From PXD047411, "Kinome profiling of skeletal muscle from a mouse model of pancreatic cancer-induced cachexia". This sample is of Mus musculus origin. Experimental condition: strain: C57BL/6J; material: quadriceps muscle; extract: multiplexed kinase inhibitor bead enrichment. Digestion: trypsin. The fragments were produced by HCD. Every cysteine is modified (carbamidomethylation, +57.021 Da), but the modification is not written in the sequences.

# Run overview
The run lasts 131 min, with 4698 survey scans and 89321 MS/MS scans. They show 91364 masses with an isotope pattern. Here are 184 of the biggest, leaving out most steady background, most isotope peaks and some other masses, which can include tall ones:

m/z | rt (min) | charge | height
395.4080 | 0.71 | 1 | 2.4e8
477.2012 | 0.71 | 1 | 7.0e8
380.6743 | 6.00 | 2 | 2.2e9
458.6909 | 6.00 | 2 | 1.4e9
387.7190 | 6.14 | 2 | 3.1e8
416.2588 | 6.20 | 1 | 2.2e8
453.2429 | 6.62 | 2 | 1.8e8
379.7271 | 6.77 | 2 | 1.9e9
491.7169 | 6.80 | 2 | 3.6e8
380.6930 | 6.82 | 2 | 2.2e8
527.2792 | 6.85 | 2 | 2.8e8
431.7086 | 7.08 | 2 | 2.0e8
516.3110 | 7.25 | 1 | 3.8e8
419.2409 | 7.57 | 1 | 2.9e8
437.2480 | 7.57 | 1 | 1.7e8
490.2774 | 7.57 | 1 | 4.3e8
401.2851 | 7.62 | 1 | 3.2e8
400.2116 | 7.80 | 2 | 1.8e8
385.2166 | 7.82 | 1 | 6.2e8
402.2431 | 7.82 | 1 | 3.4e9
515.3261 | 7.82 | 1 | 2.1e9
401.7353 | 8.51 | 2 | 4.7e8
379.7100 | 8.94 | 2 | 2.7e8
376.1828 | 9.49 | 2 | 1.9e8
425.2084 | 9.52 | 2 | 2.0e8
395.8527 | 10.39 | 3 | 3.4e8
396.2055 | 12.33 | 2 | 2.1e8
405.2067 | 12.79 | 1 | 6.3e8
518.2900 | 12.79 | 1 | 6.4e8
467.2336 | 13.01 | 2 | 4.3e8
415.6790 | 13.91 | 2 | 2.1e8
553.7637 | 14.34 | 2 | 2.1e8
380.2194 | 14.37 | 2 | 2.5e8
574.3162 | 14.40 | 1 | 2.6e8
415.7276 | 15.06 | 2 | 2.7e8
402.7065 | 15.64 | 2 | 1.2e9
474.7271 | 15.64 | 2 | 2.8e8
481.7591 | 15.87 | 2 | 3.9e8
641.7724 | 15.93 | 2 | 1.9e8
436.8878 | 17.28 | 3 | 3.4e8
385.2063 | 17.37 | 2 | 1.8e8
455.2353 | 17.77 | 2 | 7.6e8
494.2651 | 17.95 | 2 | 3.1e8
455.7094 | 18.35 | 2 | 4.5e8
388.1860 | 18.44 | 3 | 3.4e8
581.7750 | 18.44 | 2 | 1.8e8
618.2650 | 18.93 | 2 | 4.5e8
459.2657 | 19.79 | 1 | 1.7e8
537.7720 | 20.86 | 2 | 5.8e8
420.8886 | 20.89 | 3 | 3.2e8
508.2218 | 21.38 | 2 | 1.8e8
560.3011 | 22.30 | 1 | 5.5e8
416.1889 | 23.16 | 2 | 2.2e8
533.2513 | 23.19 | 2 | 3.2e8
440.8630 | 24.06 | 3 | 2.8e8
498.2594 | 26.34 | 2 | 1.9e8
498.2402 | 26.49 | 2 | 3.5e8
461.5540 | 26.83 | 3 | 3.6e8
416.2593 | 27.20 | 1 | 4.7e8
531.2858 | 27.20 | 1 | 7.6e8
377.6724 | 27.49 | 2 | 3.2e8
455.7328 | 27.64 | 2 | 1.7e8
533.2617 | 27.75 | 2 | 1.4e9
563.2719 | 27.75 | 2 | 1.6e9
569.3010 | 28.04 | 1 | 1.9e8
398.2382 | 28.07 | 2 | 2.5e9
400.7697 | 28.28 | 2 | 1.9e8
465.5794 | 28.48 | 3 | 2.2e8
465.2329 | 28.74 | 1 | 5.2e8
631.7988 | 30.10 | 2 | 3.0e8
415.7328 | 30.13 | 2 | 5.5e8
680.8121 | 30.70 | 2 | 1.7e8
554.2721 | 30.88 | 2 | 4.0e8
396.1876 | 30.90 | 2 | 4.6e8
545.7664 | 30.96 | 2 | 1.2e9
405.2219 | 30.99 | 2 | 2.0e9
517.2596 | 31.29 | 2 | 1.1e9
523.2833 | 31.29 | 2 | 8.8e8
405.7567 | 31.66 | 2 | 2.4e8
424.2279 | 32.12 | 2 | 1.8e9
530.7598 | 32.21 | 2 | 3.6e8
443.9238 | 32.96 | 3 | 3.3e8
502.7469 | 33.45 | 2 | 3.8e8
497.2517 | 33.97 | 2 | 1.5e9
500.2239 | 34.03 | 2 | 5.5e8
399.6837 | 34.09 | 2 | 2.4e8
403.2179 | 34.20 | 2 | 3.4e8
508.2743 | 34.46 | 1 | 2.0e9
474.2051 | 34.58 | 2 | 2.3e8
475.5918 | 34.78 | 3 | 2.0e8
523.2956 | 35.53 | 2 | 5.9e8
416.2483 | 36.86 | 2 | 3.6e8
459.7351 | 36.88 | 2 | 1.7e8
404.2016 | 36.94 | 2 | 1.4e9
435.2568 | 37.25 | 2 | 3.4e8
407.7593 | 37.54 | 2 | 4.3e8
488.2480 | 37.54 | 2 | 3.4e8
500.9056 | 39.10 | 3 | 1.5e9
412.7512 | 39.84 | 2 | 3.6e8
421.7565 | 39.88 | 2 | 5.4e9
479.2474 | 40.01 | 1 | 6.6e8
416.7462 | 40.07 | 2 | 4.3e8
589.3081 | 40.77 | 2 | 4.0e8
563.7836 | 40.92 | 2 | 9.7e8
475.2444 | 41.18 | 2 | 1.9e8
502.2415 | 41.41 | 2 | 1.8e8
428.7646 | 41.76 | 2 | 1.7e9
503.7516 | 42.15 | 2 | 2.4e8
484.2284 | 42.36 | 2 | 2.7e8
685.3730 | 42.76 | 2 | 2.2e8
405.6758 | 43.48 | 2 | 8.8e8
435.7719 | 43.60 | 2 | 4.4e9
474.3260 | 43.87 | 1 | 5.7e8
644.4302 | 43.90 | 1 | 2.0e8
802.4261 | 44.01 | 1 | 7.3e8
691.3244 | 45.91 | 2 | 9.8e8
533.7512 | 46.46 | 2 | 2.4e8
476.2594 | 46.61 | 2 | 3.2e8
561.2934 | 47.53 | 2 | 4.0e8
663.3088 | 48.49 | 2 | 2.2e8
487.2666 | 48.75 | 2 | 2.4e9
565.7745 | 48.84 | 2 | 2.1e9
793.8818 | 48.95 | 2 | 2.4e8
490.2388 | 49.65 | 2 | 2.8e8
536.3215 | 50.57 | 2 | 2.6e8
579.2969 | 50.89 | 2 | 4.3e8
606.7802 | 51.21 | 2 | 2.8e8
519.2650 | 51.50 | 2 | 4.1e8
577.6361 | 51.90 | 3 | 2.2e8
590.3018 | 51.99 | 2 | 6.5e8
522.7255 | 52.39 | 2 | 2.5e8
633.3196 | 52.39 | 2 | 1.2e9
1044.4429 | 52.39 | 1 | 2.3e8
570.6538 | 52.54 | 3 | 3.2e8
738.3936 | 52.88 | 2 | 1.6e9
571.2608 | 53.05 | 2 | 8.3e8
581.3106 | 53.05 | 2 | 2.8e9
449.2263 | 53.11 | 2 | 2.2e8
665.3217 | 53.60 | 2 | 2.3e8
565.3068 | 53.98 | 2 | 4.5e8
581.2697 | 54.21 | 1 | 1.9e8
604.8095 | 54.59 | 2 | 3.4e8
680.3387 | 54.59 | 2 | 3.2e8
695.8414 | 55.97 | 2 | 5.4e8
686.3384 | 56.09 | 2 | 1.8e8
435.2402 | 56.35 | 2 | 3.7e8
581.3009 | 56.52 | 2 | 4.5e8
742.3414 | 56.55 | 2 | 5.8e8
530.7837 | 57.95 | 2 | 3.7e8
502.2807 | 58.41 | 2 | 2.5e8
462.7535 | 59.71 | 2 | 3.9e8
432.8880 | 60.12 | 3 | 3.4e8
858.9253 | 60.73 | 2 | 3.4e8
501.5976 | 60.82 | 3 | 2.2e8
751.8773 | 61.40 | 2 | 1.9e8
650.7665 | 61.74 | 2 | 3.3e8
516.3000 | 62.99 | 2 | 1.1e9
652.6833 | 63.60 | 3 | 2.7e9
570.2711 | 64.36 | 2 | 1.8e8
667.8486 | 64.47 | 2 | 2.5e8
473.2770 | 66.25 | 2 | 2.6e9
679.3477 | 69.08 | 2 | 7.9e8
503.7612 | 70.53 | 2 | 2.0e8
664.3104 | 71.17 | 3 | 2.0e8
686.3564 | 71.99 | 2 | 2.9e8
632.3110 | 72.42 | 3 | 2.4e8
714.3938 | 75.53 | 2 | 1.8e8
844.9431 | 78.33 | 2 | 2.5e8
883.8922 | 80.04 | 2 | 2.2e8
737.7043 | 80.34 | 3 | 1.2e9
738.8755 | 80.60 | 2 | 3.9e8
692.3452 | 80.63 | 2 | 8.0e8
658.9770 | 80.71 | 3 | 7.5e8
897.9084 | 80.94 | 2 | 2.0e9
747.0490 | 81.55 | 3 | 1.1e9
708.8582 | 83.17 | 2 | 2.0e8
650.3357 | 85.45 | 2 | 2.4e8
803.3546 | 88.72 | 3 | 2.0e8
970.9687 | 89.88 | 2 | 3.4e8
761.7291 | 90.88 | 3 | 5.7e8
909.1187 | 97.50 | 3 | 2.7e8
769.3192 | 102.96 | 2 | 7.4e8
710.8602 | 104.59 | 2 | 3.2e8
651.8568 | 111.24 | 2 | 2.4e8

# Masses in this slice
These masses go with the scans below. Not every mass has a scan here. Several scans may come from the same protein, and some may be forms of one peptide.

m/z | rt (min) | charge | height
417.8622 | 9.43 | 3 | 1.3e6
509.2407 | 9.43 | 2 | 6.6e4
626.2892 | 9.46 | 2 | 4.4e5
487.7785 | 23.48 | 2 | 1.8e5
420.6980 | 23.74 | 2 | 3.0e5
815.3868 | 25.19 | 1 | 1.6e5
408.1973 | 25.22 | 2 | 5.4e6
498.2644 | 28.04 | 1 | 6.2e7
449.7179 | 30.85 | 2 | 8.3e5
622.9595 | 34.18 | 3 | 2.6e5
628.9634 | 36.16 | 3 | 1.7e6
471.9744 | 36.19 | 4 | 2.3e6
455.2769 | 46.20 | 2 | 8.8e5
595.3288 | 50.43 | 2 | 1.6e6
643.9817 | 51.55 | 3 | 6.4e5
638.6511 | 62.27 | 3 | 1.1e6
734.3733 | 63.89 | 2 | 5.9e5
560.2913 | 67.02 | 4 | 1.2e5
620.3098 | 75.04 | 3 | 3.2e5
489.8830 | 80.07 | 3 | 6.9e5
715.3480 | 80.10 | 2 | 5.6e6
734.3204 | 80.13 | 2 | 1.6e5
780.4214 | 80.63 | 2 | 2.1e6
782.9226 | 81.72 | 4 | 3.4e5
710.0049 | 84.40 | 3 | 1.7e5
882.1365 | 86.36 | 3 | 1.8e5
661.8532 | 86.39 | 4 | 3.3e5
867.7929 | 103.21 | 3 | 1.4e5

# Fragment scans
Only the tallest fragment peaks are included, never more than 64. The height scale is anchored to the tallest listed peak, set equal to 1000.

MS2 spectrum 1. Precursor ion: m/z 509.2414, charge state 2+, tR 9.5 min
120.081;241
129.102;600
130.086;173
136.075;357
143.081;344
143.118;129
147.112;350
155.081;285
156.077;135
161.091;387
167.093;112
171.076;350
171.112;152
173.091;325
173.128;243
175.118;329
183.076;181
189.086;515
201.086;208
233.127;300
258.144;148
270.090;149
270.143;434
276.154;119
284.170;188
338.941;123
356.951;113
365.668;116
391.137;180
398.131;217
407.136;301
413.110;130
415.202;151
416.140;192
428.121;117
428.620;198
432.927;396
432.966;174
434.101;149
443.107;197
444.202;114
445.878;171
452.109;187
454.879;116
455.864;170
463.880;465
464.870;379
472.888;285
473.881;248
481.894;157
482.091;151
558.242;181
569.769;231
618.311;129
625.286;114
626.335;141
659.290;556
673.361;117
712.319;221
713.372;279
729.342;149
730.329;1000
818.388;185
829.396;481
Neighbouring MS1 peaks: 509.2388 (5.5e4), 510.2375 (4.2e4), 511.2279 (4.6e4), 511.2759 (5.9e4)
Top candidate: STVATNCHK
Confidence in the match: 0.99
Source protein: Titin (Ttn, A2ASS6)
Marked peaks: y1 147.112, y2 284.170, y3 444.202, y4 558.242, y5 659.290, y6 730.329, y6 2+ 365.668, y7 829.396, y7 2+ 415.202, b2 189.086, y1-H2O 129.102, y1-NH3 130.086, y6-H2O 712.319, b2-H2O 171.076, b3-H2O 270.143, a2 161.091

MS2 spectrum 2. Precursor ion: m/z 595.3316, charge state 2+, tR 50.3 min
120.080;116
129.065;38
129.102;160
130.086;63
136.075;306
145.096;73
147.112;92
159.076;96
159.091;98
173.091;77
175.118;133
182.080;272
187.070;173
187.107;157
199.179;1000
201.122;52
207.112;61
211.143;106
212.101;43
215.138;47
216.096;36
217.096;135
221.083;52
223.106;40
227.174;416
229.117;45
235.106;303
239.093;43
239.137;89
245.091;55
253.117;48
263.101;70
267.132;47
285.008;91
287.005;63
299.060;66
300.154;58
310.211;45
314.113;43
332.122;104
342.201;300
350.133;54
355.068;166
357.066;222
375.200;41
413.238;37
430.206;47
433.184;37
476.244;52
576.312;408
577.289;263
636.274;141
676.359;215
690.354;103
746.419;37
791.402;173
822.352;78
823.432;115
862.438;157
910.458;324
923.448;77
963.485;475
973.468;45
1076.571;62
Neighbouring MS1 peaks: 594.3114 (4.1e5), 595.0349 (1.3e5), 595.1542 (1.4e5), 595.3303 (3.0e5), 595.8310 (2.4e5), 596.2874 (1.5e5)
Top candidate: ILTATNPGGFAK
Confidence in the match: 0.99
Source protein: Titin (Ttn, A2ASS6)
Marked peaks: y1 147.112, y6 576.312, y7 690.354, y8 791.402, y9 862.438, y10 963.485, y11 1076.571, b2 227.174, y1-H2O 129.102, y1-NH3 130.086, y2-NH3 201.122, b3-H2O 310.211, a2 199.179, int. PGG 212.101, int. PGGFA 430.206, immonium F 120.080

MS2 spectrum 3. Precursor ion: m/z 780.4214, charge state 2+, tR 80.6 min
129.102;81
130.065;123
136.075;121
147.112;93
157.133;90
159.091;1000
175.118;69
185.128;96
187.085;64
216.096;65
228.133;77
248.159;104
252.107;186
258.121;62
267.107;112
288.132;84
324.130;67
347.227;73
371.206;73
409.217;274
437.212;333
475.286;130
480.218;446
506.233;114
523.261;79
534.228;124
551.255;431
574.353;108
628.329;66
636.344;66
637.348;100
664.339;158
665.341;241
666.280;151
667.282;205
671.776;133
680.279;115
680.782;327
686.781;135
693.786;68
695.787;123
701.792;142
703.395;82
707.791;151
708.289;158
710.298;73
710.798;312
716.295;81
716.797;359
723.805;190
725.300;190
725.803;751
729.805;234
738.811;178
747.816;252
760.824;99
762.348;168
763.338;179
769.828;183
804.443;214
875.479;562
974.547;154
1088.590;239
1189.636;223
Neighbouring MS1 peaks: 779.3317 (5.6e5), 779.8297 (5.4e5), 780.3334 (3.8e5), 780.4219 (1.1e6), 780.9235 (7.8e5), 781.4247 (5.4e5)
Top candidate: LAWTNVATEVQVTK
Confidence in the match: 0.99
Source protein: Titin (Ttn, A2ASS6)
Marked peaks: y1 147.112, y2 248.159, y3 347.227, y4 475.286, y5 574.353, y6 703.395, y7 804.443, y8 875.479, y9 974.547, y10 1088.590, y11 1189.636, b2 185.128, b3 371.206, y1-H2O 129.102, a2 157.133, immonium W 159.091

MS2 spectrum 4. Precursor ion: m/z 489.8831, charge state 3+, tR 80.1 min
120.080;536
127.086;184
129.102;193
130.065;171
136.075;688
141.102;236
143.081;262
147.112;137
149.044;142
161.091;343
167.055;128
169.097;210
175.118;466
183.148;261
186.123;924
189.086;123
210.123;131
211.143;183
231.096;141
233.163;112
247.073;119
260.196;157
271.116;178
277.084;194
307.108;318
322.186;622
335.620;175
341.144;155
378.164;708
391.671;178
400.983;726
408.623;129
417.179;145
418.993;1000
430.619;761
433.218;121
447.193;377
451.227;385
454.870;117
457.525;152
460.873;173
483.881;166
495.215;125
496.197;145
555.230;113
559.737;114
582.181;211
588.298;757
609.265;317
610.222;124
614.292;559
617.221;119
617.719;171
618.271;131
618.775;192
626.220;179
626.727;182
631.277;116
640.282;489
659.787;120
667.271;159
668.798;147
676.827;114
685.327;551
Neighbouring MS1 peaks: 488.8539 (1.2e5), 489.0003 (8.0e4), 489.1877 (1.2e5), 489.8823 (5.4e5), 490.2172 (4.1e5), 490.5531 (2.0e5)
Top candidate: STGLTDGIAYEFR with a calcium ion in place of two protons (+37.947 Da); the site is not settled
Confidence in the match: 0.90
Source protein: Titin (Ttn, A2ASS6)
Marked peaks: y1 175.118, y2 322.186, y3 451.227, y4 614.292, y5 685.327, y9 2+ 555.230, y11 2+ 640.282, y12 3+ 460.873, b2 189.086, y3-H2O 433.218, y8-NH3 2+ 496.197, y11-H2O 2+ 631.277, a2 161.091, parent-H2O 3+ 483.881, immonium F 120.080, immonium Y 136.075

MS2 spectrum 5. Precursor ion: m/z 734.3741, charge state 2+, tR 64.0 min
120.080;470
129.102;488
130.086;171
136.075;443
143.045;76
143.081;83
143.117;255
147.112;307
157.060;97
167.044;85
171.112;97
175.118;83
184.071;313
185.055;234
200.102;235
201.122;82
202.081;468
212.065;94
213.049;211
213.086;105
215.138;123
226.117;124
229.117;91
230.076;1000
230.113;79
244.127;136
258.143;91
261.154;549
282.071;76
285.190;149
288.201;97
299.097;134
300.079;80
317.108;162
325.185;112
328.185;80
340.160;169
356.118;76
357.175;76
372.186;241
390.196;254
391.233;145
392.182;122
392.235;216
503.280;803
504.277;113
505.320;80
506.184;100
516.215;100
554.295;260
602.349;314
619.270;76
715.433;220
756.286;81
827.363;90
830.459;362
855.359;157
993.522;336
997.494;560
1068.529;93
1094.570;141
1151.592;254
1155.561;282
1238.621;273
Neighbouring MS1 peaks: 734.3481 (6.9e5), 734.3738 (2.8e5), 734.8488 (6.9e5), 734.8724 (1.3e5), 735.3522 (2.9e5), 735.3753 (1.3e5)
Top candidate: AAGISAPSATSPFYK
Confidence in the match: 0.99
Source protein: Titin (Ttn, A2ASS6)
Marked peaks: y1 147.112, y4 554.295, y9 997.494, y10 1068.529, y11 1155.561, b2 143.081, b3 200.102, y1-H2O 129.102, y1-NH3 130.086, int. GIS 258.143, int. PSAT 357.175, immonium F 120.080, immonium Y 136.075

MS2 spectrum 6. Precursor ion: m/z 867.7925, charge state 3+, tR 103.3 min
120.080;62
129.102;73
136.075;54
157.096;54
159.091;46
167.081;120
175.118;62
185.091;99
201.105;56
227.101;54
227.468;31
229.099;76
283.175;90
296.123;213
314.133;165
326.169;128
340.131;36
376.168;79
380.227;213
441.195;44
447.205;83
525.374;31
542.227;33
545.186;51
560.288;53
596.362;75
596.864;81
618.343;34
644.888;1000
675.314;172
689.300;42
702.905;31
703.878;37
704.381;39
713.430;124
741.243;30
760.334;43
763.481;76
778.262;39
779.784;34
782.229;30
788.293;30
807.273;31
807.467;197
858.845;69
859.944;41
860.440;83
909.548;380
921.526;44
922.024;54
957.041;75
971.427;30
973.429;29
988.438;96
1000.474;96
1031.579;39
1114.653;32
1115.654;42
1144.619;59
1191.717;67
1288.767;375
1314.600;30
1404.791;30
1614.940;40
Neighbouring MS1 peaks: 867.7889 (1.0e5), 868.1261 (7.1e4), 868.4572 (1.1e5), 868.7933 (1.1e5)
Top candidate: PSEPMFALDPIDPPGKPVPLNITR
Confidence in the match: 0.90
Source protein: Titin (Ttn, A2ASS6)
Marked peaks: y1 175.118, y6 713.430, y8 909.548, y11 1191.717, y11 2+ 596.362, y12 1288.767, y12 2+ 644.888, y15 2+ 807.467, y17 2+ 921.526, y18 2+ 957.041, y21 2+ 1144.619, b2 185.091, b3 314.133, b5 542.227, b6 689.300, b7 760.334, b9 988.438, b2-H2O 167.081, b3-H2O 296.123, a2 157.096, int. PM-CO 201.105, int. EP 227.101, int. PM 229.099, int. PGK 283.175, int. LDP 326.169, int. PMF 376.168, int. PPGK 380.227, int. DPID 441.195, int. PMFA 447.205, int. PMFAL 560.288, int. PMFALD 675.314, immonium F 120.080, y11 2+ iso1 596.864, y17 2+ iso1 922.024

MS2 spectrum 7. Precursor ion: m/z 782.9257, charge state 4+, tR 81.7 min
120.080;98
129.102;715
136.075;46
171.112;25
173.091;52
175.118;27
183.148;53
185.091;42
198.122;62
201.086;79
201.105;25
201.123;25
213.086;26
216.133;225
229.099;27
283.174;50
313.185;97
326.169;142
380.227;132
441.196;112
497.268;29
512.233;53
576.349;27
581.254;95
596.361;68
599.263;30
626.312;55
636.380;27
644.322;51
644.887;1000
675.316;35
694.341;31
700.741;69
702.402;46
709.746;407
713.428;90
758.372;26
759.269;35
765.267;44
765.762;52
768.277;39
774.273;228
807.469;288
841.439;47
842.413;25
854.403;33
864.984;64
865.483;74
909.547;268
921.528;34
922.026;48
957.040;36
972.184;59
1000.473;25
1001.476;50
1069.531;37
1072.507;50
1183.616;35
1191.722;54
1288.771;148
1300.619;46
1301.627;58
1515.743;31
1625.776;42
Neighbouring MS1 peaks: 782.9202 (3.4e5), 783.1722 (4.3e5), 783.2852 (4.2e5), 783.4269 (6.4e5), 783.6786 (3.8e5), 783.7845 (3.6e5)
Compared with scan 6, this peptide measures about 527.32 Da heavier. The peaks in common include that scan's y8, y11, y11 2+, y12, y12 2+, y15 2+, y17 2+ and y18 2+. Moved by the same mass: that scan's b3 to 841.439 (b8 here), b5 to 1069.531 (b10 here), b9 to 1515.743 (b14 here).
Top candidate: SKPSKPSEPMFALDPIDPPGKPVPLNITR
Confidence in the match: 0.99
Source protein: Titin (Ttn, A2ASS6)
Marked peaks: y1 175.118, y6 713.428, y8 909.547, y11 1191.722, y11 2+ 596.361, y12 1288.771, y12 2+ 644.887, y13 2+ 702.402, y15 2+ 807.469, y16 2+ 864.984, y17 2+ 921.528, y18 2+ 957.040, b2 216.133, b3 313.185, b8 841.439, b10 1069.531, b12 2+ 644.322, b14 1515.743, b14 2+ 758.372, y12-NH3 2+ 636.380, b2-H2O 198.122, int. PS 185.091, int. PM-CO 201.105, int. DP 213.086, int. PM 229.099, int. PGK 283.174, int. LDP 326.169, int. PPGK 380.227, int. DPID 441.196, int. PSKPS 497.268, int. PPGKPV 576.349, int. PSKPSE 626.312, int. PMFALD 675.316, immonium F 120.080, y16 2+ iso1 865.483, y17 2+ iso1 922.026

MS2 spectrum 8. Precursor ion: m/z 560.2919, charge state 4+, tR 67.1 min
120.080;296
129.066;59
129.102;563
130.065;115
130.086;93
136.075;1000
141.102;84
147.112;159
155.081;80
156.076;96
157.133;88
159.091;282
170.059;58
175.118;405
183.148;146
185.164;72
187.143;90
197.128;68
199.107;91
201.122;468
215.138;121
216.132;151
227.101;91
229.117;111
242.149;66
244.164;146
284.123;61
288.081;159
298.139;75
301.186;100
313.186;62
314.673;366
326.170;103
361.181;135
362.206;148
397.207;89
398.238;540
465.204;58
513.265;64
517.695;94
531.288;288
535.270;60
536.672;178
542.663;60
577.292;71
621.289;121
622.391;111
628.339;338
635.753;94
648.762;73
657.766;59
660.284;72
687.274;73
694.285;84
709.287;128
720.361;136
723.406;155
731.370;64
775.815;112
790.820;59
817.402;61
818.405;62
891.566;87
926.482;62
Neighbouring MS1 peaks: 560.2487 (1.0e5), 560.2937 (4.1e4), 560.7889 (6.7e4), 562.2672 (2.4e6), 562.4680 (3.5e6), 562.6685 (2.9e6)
Against scan 7, the neutral mass is about 890.54 Da lighter. Recurring here: that scan's b2 and b3. Shifted by that mass, divided by the ion's charge: that scan's y11 to 301.186 (y3 here), y12 to 398.238 (y4 here), y15 2+ to 362.206 (y7 2+ here).
Top candidate: SKPSKPSEPMFALDPIDPPGK
Confidence in the match: 0.90
Source protein: Titin (Ttn, A2ASS6)
Marked peaks: y1 147.112, y3 301.186, y4 398.238, y5 513.265, y7 723.406, y7 2+ 362.206, b2 216.132, b3 313.186, b10 2+ 535.270, y1-H2O 129.102, y1-NH3 130.086, b2-NH3 199.107, immonium F 120.080

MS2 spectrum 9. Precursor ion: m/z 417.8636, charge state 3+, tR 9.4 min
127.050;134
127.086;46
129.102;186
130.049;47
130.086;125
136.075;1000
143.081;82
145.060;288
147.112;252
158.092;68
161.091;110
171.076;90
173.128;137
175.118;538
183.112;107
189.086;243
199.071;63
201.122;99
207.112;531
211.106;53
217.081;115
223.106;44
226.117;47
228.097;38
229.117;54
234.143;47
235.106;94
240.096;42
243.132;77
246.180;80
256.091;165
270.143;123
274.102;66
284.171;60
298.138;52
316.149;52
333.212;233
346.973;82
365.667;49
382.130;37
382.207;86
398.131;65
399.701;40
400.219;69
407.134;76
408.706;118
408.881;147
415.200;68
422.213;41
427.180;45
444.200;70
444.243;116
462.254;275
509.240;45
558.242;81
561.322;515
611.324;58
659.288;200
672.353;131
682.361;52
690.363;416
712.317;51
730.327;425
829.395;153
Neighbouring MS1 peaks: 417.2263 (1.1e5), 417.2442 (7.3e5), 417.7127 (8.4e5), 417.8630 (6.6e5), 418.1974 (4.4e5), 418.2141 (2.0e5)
Compared with scan 1, the neutral mass is about 234.10 Da heavier. The two peak together, so the shorter may have broken off the longer in the ion source. The peaks in common include scan 1's y2, y3, y4, y5, y6, y6 2+, y7 and y7 2+.
Top candidate: AYSTVATNCHK
Confidence in the match: 0.99
Source protein: Titin (Ttn, A2ASS6)
Marked peaks: y1 147.112, y2 284.171, y3 444.200, y4 558.242, y5 659.288, y6 730.327, y6 2+ 365.667, y7 829.395, y7 2+ 415.200, y9 2+ 509.240, b2 235.106, y1-H2O 129.102, y1-NH3 130.086, y6-H2O 712.317, a2 207.112, immonium Y 136.075

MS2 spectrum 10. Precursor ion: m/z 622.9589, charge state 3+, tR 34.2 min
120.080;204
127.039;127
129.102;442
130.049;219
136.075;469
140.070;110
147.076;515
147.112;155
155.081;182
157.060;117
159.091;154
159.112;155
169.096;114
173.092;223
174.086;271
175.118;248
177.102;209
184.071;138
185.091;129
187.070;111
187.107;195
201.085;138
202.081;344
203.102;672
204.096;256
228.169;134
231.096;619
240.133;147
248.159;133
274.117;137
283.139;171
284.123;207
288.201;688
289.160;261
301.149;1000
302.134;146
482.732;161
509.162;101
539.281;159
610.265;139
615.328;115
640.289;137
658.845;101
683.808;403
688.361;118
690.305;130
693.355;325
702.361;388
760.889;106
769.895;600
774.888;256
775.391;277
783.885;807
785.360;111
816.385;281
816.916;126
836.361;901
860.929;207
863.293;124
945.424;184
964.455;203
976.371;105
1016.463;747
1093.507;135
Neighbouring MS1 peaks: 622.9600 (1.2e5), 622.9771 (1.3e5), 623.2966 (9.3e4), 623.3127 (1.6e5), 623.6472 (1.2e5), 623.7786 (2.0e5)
Top candidate: NSVSLSWEKPEHD(-18.01)GGSR
Confidence in the match: 0.60
Other possibilities: NSVSLSWEKPEHDGGS(-18.01)R (confidence 0.20)
The fragments leave the site open.
Source protein: Titin (Ttn, A2ASS6)
Marked peaks for the first candidate: y1 175.118, y6 610.265, y8 836.361, y9 964.455, y9 2+ 482.732, y10 1093.507, y11 2+ 640.289, y12 2+ 683.808, b2 202.081, b3 301.149, b2-H2O 184.071, b3-H2O 283.139, b3-NH3 284.123, a2 174.086, immonium W 159.091

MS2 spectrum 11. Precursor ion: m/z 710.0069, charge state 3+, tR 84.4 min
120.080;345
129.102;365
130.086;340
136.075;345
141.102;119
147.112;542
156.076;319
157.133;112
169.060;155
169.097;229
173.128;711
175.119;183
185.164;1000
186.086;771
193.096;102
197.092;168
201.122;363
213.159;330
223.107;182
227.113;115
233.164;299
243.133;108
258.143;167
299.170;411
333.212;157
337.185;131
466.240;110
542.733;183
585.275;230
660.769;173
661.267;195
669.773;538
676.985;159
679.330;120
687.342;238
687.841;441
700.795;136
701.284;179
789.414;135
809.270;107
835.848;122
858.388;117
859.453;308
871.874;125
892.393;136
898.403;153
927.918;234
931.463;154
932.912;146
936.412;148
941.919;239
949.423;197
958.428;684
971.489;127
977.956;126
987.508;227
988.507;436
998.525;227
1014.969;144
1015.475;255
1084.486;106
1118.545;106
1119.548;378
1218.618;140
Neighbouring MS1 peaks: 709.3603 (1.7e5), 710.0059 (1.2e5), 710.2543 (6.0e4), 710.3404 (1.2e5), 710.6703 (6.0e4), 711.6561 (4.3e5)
Top candidate: VLAENEYGIGLPAETAESVK with a potassium ion in place of a proton (+37.956 Da); the site is not settled
Confidence in the match: 0.40
Source protein: Titin (Ttn, A2ASS6), if the peptide is right
Marked peaks: y1 147.112, y3 333.212, y9 931.463, y9 2+ 466.240, y16 2+ 858.388, y18 2+ 958.428, y19 2+ 1014.969, y19 3+ 676.985, b2 213.159, b10 1084.486, y1-H2O 129.102, y1-NH3 130.086, y5-H2O 2+ 258.143, y18-H2O 2+ 949.423, a2 185.164, immonium Y 136.075, y19 2+ iso1 1015.475

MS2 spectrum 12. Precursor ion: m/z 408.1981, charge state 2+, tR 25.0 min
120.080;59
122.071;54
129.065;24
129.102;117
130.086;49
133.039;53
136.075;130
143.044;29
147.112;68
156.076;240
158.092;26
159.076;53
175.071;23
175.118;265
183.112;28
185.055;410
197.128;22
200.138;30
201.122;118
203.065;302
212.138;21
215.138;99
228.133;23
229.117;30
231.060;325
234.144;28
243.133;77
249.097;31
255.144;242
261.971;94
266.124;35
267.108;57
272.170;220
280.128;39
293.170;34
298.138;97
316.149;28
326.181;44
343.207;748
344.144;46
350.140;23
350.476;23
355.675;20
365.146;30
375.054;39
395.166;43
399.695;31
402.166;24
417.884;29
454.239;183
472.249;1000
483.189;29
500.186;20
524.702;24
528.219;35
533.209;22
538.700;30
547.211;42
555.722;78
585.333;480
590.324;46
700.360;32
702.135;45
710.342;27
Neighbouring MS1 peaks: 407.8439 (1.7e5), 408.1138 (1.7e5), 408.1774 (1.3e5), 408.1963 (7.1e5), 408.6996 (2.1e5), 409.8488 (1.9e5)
Top candidate: DDLEAPR
Confidence in the match: 0.99
Source protein: Titin (Ttn, A2ASS6)
Marked peaks: y1 175.118, y2 272.170, y3 343.207, y4 472.249, y5 585.333, y5 2+ 293.170, y6 700.360, b2 231.060, b3 344.144, y1-NH3 158.092, y2-NH3 255.144, y3-NH3 326.181, y4-H2O 454.239, a2 203.065, a3 316.149, int. DL-CO 201.122, int. LE-CO 215.138, int. DL 229.117, int. LE 243.133, int. EAP-H2O 280.128, int. EAP 298.138

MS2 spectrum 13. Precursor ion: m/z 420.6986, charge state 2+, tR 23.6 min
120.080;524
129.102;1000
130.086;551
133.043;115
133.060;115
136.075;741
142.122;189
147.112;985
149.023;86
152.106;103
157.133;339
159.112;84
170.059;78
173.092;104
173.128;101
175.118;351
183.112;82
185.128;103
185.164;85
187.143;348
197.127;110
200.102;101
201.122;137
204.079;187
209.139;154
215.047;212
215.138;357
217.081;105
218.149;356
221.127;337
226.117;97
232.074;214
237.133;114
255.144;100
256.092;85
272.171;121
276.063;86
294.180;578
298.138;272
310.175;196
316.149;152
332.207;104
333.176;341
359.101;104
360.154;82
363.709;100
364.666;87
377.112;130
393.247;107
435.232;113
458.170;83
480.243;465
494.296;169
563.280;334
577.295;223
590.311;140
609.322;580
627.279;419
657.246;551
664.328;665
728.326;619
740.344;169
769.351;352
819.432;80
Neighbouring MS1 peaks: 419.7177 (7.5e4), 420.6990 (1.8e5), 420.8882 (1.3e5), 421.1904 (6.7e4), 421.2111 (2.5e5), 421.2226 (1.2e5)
Top candidate: ACDTVFK
Confidence in the match: 0.99
Source protein: Titin (Ttn, A2ASS6)
Marked peaks: y1 147.112, y2 294.180, y3 393.247, y4 494.296, y5 609.322, y6 769.351, b2 232.074, y1-H2O 129.102, y1-NH3 130.086, a2 204.079, int. DTV-H2O 298.138, int. DTV 316.149, int. CDT-H2O 359.101, int. CDT 377.112, immonium F 120.080, immonium C(cam) 133.043

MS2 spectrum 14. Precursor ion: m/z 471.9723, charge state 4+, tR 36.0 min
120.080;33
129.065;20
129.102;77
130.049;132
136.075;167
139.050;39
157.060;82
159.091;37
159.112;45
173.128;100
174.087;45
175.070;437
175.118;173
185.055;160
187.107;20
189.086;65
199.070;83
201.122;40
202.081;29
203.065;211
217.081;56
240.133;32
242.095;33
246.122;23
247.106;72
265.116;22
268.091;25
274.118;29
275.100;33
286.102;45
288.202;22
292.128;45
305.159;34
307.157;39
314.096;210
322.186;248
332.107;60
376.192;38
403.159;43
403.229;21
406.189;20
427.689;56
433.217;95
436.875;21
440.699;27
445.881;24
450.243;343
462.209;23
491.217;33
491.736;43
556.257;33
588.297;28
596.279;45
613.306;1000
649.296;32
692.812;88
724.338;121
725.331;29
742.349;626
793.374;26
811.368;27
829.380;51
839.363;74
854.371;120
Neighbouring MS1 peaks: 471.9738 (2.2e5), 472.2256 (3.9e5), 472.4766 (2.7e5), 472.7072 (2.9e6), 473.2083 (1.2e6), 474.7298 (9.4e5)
Top candidate: NSVSLSWEKPEHDGGSR
Confidence in the match: 0.99
Source protein: Titin (Ttn, A2ASS6)
Marked peaks: y1 175.118, y4 376.192, y5 491.217, y8 854.371, y8 2+ 427.689, y9 2+ 491.736, y10 2+ 556.257, y11 2+ 649.296, y12 2+ 692.812, y12 3+ 462.209, b2 202.081, b6 588.297, b2-NH3 185.055, a2 174.087, immonium W 159.091
Further peaks fit a co-eluting peptide: DSEYQFR (2+), giving b2 203.065, y2 322.186, b3 332.107, y3 450.243, y4 613.306, y5 742.349, y6 829.380

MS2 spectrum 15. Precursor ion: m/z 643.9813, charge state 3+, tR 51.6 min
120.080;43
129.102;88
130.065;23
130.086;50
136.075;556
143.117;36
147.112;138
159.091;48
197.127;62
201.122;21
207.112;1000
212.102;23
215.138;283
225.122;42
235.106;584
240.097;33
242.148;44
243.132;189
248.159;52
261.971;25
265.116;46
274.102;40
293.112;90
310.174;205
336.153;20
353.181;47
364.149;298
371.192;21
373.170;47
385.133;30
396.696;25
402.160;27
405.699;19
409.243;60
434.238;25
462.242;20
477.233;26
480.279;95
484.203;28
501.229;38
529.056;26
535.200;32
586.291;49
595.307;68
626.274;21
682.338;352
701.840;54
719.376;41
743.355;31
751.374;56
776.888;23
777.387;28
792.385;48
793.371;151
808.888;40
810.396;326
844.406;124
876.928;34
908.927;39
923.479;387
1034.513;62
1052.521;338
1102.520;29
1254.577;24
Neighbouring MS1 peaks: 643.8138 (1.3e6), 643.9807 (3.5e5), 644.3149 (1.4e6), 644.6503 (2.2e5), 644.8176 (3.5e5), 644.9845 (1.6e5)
Top candidate: LEADVSGRPPPTM(+15.99)EWTK
Confidence in the match: 0.99
Source protein: Titin (Ttn, A2ASS6)
Marked peaks: y1 147.112, y2 248.159, y3 434.238, y9 1102.520, y12 2+ 701.840, y13 2+ 751.374, y14 2+ 808.888, y15 2+ 844.406, y16 2+ 908.927, b2 243.132, y1-H2O 129.102, y1-NH3 130.086, y13-CH4SO 2+ 719.376, y14-CH4SO 2+ 776.888, y16-CH4SO 2+ 876.928, b2-H2O 225.122, a2 215.138, int. ADVS 373.170, immonium W 159.091, y14-CH4SO 2+ iso1 777.387
Further peaks fit a co-eluting peptide: AYELQSDAVYK (2+), giving b2 235.106, y2 310.174, b3 364.149, y3 409.243, b4 477.233, y4 480.279, y5 595.307, y6 682.338, y7 810.396, y8 923.479, y9 1052.521

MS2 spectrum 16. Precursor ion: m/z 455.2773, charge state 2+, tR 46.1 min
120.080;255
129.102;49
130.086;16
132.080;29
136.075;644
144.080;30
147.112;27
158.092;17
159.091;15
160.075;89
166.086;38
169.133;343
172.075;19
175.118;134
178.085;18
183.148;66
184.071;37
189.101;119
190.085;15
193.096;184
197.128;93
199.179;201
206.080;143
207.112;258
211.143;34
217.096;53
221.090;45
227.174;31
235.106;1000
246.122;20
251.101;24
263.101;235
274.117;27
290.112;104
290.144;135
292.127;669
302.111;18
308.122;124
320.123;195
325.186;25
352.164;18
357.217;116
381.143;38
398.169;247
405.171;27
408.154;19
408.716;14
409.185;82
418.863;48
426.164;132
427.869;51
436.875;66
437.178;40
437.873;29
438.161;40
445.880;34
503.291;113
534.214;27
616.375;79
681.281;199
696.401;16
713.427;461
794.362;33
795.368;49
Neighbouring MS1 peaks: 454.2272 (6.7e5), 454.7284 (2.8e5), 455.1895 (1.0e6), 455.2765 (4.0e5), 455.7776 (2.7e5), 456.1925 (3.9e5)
Top candidate: PVPLNITR
Confidence in the match: 0.95
Source protein: Titin (Ttn, A2ASS6)
Marked peaks: y1 175.118, y4 503.291, y5 616.375, y6 713.427, y6 2+ 357.217, b2 197.128, y1-NH3 158.092, y6-NH3 696.401, a2 169.133

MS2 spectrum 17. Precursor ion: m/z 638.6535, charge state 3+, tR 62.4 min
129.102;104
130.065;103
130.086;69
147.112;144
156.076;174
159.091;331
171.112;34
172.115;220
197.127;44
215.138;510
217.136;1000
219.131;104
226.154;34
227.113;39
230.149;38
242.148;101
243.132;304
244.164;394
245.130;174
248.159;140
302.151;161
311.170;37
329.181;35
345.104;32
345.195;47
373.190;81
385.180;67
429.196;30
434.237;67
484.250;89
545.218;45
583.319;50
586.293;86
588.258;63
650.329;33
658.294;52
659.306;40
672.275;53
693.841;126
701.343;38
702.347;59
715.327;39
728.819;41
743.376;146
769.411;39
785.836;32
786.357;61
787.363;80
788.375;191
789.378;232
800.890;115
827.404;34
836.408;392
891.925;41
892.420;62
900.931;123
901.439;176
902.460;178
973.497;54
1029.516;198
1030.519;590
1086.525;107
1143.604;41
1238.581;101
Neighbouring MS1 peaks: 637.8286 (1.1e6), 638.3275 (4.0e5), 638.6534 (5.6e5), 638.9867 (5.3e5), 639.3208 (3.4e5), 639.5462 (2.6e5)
Relative to scan 15, the neutral mass is about 15.98 Da lighter. The peaks in common include scan 15's b2, y1, y2 and y3. Shifted by that mass, divided by the ion's charge: that scan's y9 to 1086.525, y12 2+ to 693.841, y13 2+ to 743.376, y14 2+ to 800.890, y15 2+ to 836.408.
Top candidate: LEADVSGRPPPTMEWTK
Confidence in the match: 0.99
Source protein: Titin (Ttn, A2ASS6)
Marked peaks: y1 147.112, y2 248.159, y3 434.237, y7 892.420, y9 1086.525, y11 2+ 650.329, y12 2+ 693.841, y13 2+ 743.376, y14 2+ 800.890, y15 2+ 836.408, y16 2+ 900.931, b2 243.132, b4 429.196, y1-H2O 129.102, y1-NH3 130.086, y2-H2O 230.149, y15-H2O 2+ 827.404, y16-H2O 2+ 891.925, a2 215.138, immonium W 159.091, y16 2+ iso1 901.439

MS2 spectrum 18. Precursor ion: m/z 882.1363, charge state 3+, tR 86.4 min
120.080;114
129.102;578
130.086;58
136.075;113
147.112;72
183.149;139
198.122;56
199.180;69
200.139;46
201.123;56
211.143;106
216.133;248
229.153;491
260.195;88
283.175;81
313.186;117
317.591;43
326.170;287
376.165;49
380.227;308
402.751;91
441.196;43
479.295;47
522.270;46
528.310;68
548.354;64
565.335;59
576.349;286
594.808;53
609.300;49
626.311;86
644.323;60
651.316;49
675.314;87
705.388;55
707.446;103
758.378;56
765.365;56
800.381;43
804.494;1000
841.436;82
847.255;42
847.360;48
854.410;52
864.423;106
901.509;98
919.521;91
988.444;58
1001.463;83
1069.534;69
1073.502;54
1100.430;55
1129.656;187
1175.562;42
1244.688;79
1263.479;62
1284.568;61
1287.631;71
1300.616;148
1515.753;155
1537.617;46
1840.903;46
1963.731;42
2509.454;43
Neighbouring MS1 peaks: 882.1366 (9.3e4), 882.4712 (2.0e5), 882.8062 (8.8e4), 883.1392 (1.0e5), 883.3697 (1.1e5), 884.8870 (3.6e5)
Compared with scan 8, this peptide measures about 406.25 Da heavier. The peaks in common include scan 8's b2 and b3. Shifted by that mass, divided by the ion's charge: scan 8's y3 to 707.446 (y7 here), y4 to 804.494 (y8 here), y5 to 919.521 (y9 here), y7 to 1129.656 (y11 here), y7 2+ to 565.335 (y11 2+ here).
Top candidate: SKPSKPSEPMFALDPIDPPGKPVPL
Confidence in the match: 0.99
Source protein: Titin (Ttn, A2ASS6)
Marked peaks: y2 229.153, y7 707.446, y8 804.494, y8 2+ 402.751, y9 919.521, y11 1129.656, y11 2+ 565.335, y12 1244.688, b2 216.133, b3 313.186, b5 528.310, b8 841.436, b10 1069.534, b12 1287.631, b12 2+ 644.323, b14 1515.753, b14 2+ 758.378, b17 1840.903, y2-H2O 211.143, y9-H2O 901.509, b2-H2O 198.122, int. PGK 283.175, int. LDP 326.170, int. PMF 376.165, int. PPGK 380.227, int. DPID 441.196, int. PGKPV 479.295, int. PPGKPV 576.349, int. PSKPSE 626.311, int. PMFALD 675.314, immonium F 120.080

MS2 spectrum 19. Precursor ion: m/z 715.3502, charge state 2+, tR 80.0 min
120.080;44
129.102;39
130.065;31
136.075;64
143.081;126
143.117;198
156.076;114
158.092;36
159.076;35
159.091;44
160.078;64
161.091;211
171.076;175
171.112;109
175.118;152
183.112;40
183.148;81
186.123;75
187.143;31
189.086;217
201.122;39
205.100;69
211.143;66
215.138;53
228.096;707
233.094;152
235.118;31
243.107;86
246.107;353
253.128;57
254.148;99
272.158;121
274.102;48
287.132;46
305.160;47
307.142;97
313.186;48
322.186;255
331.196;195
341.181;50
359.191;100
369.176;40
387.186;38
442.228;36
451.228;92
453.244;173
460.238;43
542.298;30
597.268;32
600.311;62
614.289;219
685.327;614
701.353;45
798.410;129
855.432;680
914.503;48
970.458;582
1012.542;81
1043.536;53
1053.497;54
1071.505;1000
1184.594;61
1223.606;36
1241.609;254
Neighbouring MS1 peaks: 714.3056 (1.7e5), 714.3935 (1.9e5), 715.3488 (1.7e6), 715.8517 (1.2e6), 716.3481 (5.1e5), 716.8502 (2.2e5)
Relative to scan 4, the neutral mass is about 37.94 Da lighter. Shared peaks include that scan's b2, y1, y2, y3, y4 and y5.
Top candidate: STGLTDGIAYEFR
Confidence in the match: 0.99
Source protein: Titin (Ttn, A2ASS6)
Marked peaks: y1 175.118, y2 322.186, y3 451.228, y4 614.289, y5 685.327, y6 798.410, y7 855.432, y8 970.458, y9 1071.505, y10 1184.594, y11 1241.609, b2 189.086, b3 246.107, b4 359.191, b5 460.238, y1-NH3 158.092, y2-NH3 305.160, y4-NH3 597.268, y9-H2O 1053.497, y11-H2O 1223.606, b2-H2O 171.076, b3-H2O 228.096, b4-H2O 341.181, b5-H2O 442.228, a2 161.091, a4 331.196, int. GL-CO 143.117, int. TG 159.076, int. GL 171.112, int. LT-CO 187.143, int. LT 215.138, int. TGL-H2O 254.148, int. TGL 272.158, int. TDG 274.102, int. GLTD 387.186, immonium F 120.080, immonium Y 136.075

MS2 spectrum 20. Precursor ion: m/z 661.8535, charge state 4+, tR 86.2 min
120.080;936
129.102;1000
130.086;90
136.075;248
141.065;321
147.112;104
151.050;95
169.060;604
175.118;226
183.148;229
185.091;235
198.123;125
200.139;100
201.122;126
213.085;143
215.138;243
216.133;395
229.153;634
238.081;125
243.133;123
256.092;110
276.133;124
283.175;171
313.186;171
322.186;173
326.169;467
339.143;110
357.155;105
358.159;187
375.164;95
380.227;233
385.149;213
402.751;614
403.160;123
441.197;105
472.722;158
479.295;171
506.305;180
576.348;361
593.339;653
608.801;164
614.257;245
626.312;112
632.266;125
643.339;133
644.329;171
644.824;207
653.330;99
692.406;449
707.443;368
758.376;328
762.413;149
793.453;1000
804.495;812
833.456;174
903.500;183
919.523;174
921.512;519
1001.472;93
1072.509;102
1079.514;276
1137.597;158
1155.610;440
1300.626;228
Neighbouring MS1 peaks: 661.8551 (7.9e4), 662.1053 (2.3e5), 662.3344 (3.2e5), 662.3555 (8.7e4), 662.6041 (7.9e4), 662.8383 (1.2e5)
Same neutral mass as scan 18, at another charge and at about the same time. Shared peaks include scan 18's b2, b3, b14 2+, y2, y7, y8, y8 2+ and y9.
Top candidate: SKPSKPSEPMFALDPIDPPGKPVPL
Confidence in the match: 0.90
Source protein: Titin (Ttn, A2ASS6)
Marked peaks: y2 229.153, y7 707.443, y8 804.495, y8 2+ 402.751, y9 919.523, b2 216.133, b3 313.186, b11 2+ 608.801, b14 2+ 758.376, b2-H2O 198.123, int. PGK 283.175, int. LDP 326.169, int. PPGK 380.227, int. DPID 441.197, int. PGKPV 479.295, int. PPGKPV 576.348, int. PSKPSE 626.312, immonium F 120.080

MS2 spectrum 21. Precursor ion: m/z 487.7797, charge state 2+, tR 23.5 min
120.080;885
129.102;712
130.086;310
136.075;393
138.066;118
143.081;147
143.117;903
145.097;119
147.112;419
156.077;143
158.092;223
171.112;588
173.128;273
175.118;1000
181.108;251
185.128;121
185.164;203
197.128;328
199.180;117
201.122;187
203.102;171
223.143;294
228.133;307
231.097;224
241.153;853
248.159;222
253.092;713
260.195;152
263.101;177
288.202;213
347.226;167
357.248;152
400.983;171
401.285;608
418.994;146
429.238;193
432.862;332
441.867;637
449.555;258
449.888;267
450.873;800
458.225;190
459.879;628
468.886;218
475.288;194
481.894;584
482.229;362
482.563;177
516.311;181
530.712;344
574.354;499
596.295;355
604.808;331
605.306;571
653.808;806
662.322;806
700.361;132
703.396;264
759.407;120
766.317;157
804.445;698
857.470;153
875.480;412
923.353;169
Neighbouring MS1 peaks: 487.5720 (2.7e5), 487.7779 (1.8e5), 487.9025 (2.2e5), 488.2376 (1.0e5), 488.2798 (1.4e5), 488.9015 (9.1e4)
Against scan 3, this peptide measures about 585.28 Da lighter. Shared peaks include scan 3's y1, y2, y3, y4, y5, y6, y7 and y8.
Top candidate: VATEVQVTK
Confidence in the match: 0.99
Source protein: Titin (Ttn, A2ASS6)
Marked peaks: y1 147.112, y2 248.159, y3 347.226, y4 475.288, y5 574.354, y6 703.396, y7 804.445, y8 875.480, b2 171.112, y1-H2O 129.102, y1-NH3 130.086, y8-H2O 857.470, y8-H2O 2+ 429.238, a2 143.117, int. TEVQ 458.225

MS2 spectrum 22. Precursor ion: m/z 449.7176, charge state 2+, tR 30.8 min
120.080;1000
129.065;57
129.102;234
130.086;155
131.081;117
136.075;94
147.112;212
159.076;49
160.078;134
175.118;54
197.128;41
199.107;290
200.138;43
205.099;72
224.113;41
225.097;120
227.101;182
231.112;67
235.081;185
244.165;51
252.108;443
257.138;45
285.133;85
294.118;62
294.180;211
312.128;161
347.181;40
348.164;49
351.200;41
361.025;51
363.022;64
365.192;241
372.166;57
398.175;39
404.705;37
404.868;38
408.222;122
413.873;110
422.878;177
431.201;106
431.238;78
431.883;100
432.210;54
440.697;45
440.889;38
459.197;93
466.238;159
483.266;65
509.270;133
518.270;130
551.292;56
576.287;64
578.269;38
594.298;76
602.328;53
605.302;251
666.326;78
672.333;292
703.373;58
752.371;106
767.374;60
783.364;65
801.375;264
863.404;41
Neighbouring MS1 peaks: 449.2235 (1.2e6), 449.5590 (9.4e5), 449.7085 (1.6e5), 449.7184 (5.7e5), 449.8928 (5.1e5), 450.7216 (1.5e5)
Top candidate: PEYTGGFK
Confidence in the match: 0.99
Source protein: Titin (Ttn, A2ASS6)
Marked peaks: y1 147.112, y2 294.180, y3 351.200, y4 408.222, y5 509.270, y6 672.333, y7 801.375, b2 227.101, y1-H2O 129.102, y1-NH3 130.086, y7-H2O 783.364, a2 199.107, immonium F 120.080, immonium Y 136.075

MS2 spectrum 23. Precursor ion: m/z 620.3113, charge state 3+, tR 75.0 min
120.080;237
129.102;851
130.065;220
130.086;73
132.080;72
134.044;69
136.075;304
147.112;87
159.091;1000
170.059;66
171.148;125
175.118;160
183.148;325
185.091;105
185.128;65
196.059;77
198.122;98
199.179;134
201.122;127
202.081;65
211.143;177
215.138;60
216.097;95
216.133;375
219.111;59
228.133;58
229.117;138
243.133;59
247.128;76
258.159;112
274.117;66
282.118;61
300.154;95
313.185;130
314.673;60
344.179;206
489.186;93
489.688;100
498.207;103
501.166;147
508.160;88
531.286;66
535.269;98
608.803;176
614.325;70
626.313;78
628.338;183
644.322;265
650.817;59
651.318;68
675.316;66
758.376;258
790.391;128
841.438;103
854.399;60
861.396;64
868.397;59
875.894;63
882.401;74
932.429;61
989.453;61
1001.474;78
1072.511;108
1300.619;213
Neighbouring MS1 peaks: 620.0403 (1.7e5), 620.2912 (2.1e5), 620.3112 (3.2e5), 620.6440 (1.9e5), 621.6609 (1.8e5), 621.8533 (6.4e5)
Compared with scan 8, the neutral mass is about 379.23 Da lighter. The peaks in common include that scan's b2, b3 and b10 2+. Shifted by that mass: scan 8's y7 to 344.179 (y3 here).
Top candidate: SKPSKPSEPMFALDPID
Confidence in the match: 0.99
Source protein: Titin (Ttn, A2ASS6)
Marked peaks: y1 134.044, y2 247.128, y3 344.179, y7 790.391, b2 216.133, b3 313.185, b8 841.438, b10 2+ 535.269, b11 2+ 608.803, b12 2+ 644.322, b14 2+ 758.376, y2-H2O 229.117, b2-H2O 198.122, int. ALD 300.154, int. PSKPSE 626.313, int. PMFALD 675.316, immonium F 120.080

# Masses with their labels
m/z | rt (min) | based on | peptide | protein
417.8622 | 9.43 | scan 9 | AYSTVATNCHK | Ttn
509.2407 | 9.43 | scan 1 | STVATNCHK | Ttn
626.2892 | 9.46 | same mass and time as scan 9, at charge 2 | AYSTVATNCHK | Ttn
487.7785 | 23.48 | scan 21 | VATEVQVTK | Ttn
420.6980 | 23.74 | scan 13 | ACDTVFK | Ttn
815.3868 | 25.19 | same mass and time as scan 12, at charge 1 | DDLEAPR | Ttn
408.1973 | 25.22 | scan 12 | DDLEAPR | Ttn
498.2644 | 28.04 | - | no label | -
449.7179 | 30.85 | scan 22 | PEYTGGFK | Ttn
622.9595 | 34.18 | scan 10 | NSVSLSWEKPEHD(-18.01)GGSR (site uncertain) | Ttn
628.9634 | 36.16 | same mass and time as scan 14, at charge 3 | NSVSLSWEKPEHDGGSR | Ttn
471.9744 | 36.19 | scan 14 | NSVSLSWEKPEHDGGSR | Ttn
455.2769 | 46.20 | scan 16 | PVPLNITR | Ttn
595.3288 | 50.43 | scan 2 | ILTATNPGGFAK | Ttn
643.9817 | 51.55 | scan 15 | LEADVSGRPPPTM(+15.99)EWTK | Ttn
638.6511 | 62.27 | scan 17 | LEADVSGRPPPTMEWTK | Ttn
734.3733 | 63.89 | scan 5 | AAGISAPSATSPFYK | Ttn
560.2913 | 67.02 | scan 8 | SKPSKPSEPMFALDPIDPPGK | Ttn
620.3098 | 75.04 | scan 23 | SKPSKPSEPMFALDPID | Ttn
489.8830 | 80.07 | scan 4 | STGLTDGIAYEFR + a calcium ion in place of two protons (+37.947 Da) (site open) | Ttn
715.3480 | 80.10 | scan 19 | STGLTDGIAYEFR | Ttn
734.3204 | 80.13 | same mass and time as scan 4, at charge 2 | STGLTDGIAYEFR with a calcium ion in place of two protons (+37.947 Da); the site is not settled | Ttn
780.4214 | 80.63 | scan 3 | LAWTNVATEVQVTK | Ttn
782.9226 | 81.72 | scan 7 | SKPSKPSEPMFALDPIDPPGKPVPLNITR | Ttn
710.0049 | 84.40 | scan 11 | VLAENEYGIGLPAETAESVK + a potassium ion in place of a proton (+37.956 Da) (site open) (only a guess) | Ttn, if the peptide is right
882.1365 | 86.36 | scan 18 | SKPSKPSEPMFALDPIDPPGKPVPL | Ttn
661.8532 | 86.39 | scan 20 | SKPSKPSEPMFALDPIDPPGKPVPL | Ttn
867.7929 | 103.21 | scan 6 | PSEPMFALDPIDPPGKPVPLNITR | Ttn

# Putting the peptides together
- Scans 1, 2, 3, 4, 5, 6, 7, 8, 9, 10, 12, 13, 14, 15, 16, 17, 18, 19, 20, 21, 22 and 23: 18 peptides of Titin (Ttn, A2ASS6). These scans cover residues 23109-23121, 23131-23159, 23169-23176, 23243-23249, 23270-23286, 23322-23333, 23389-23402, 23523-23544, 23786-23796 and 23852-23868 of its 35213 residues. Scan 11 may belong here too.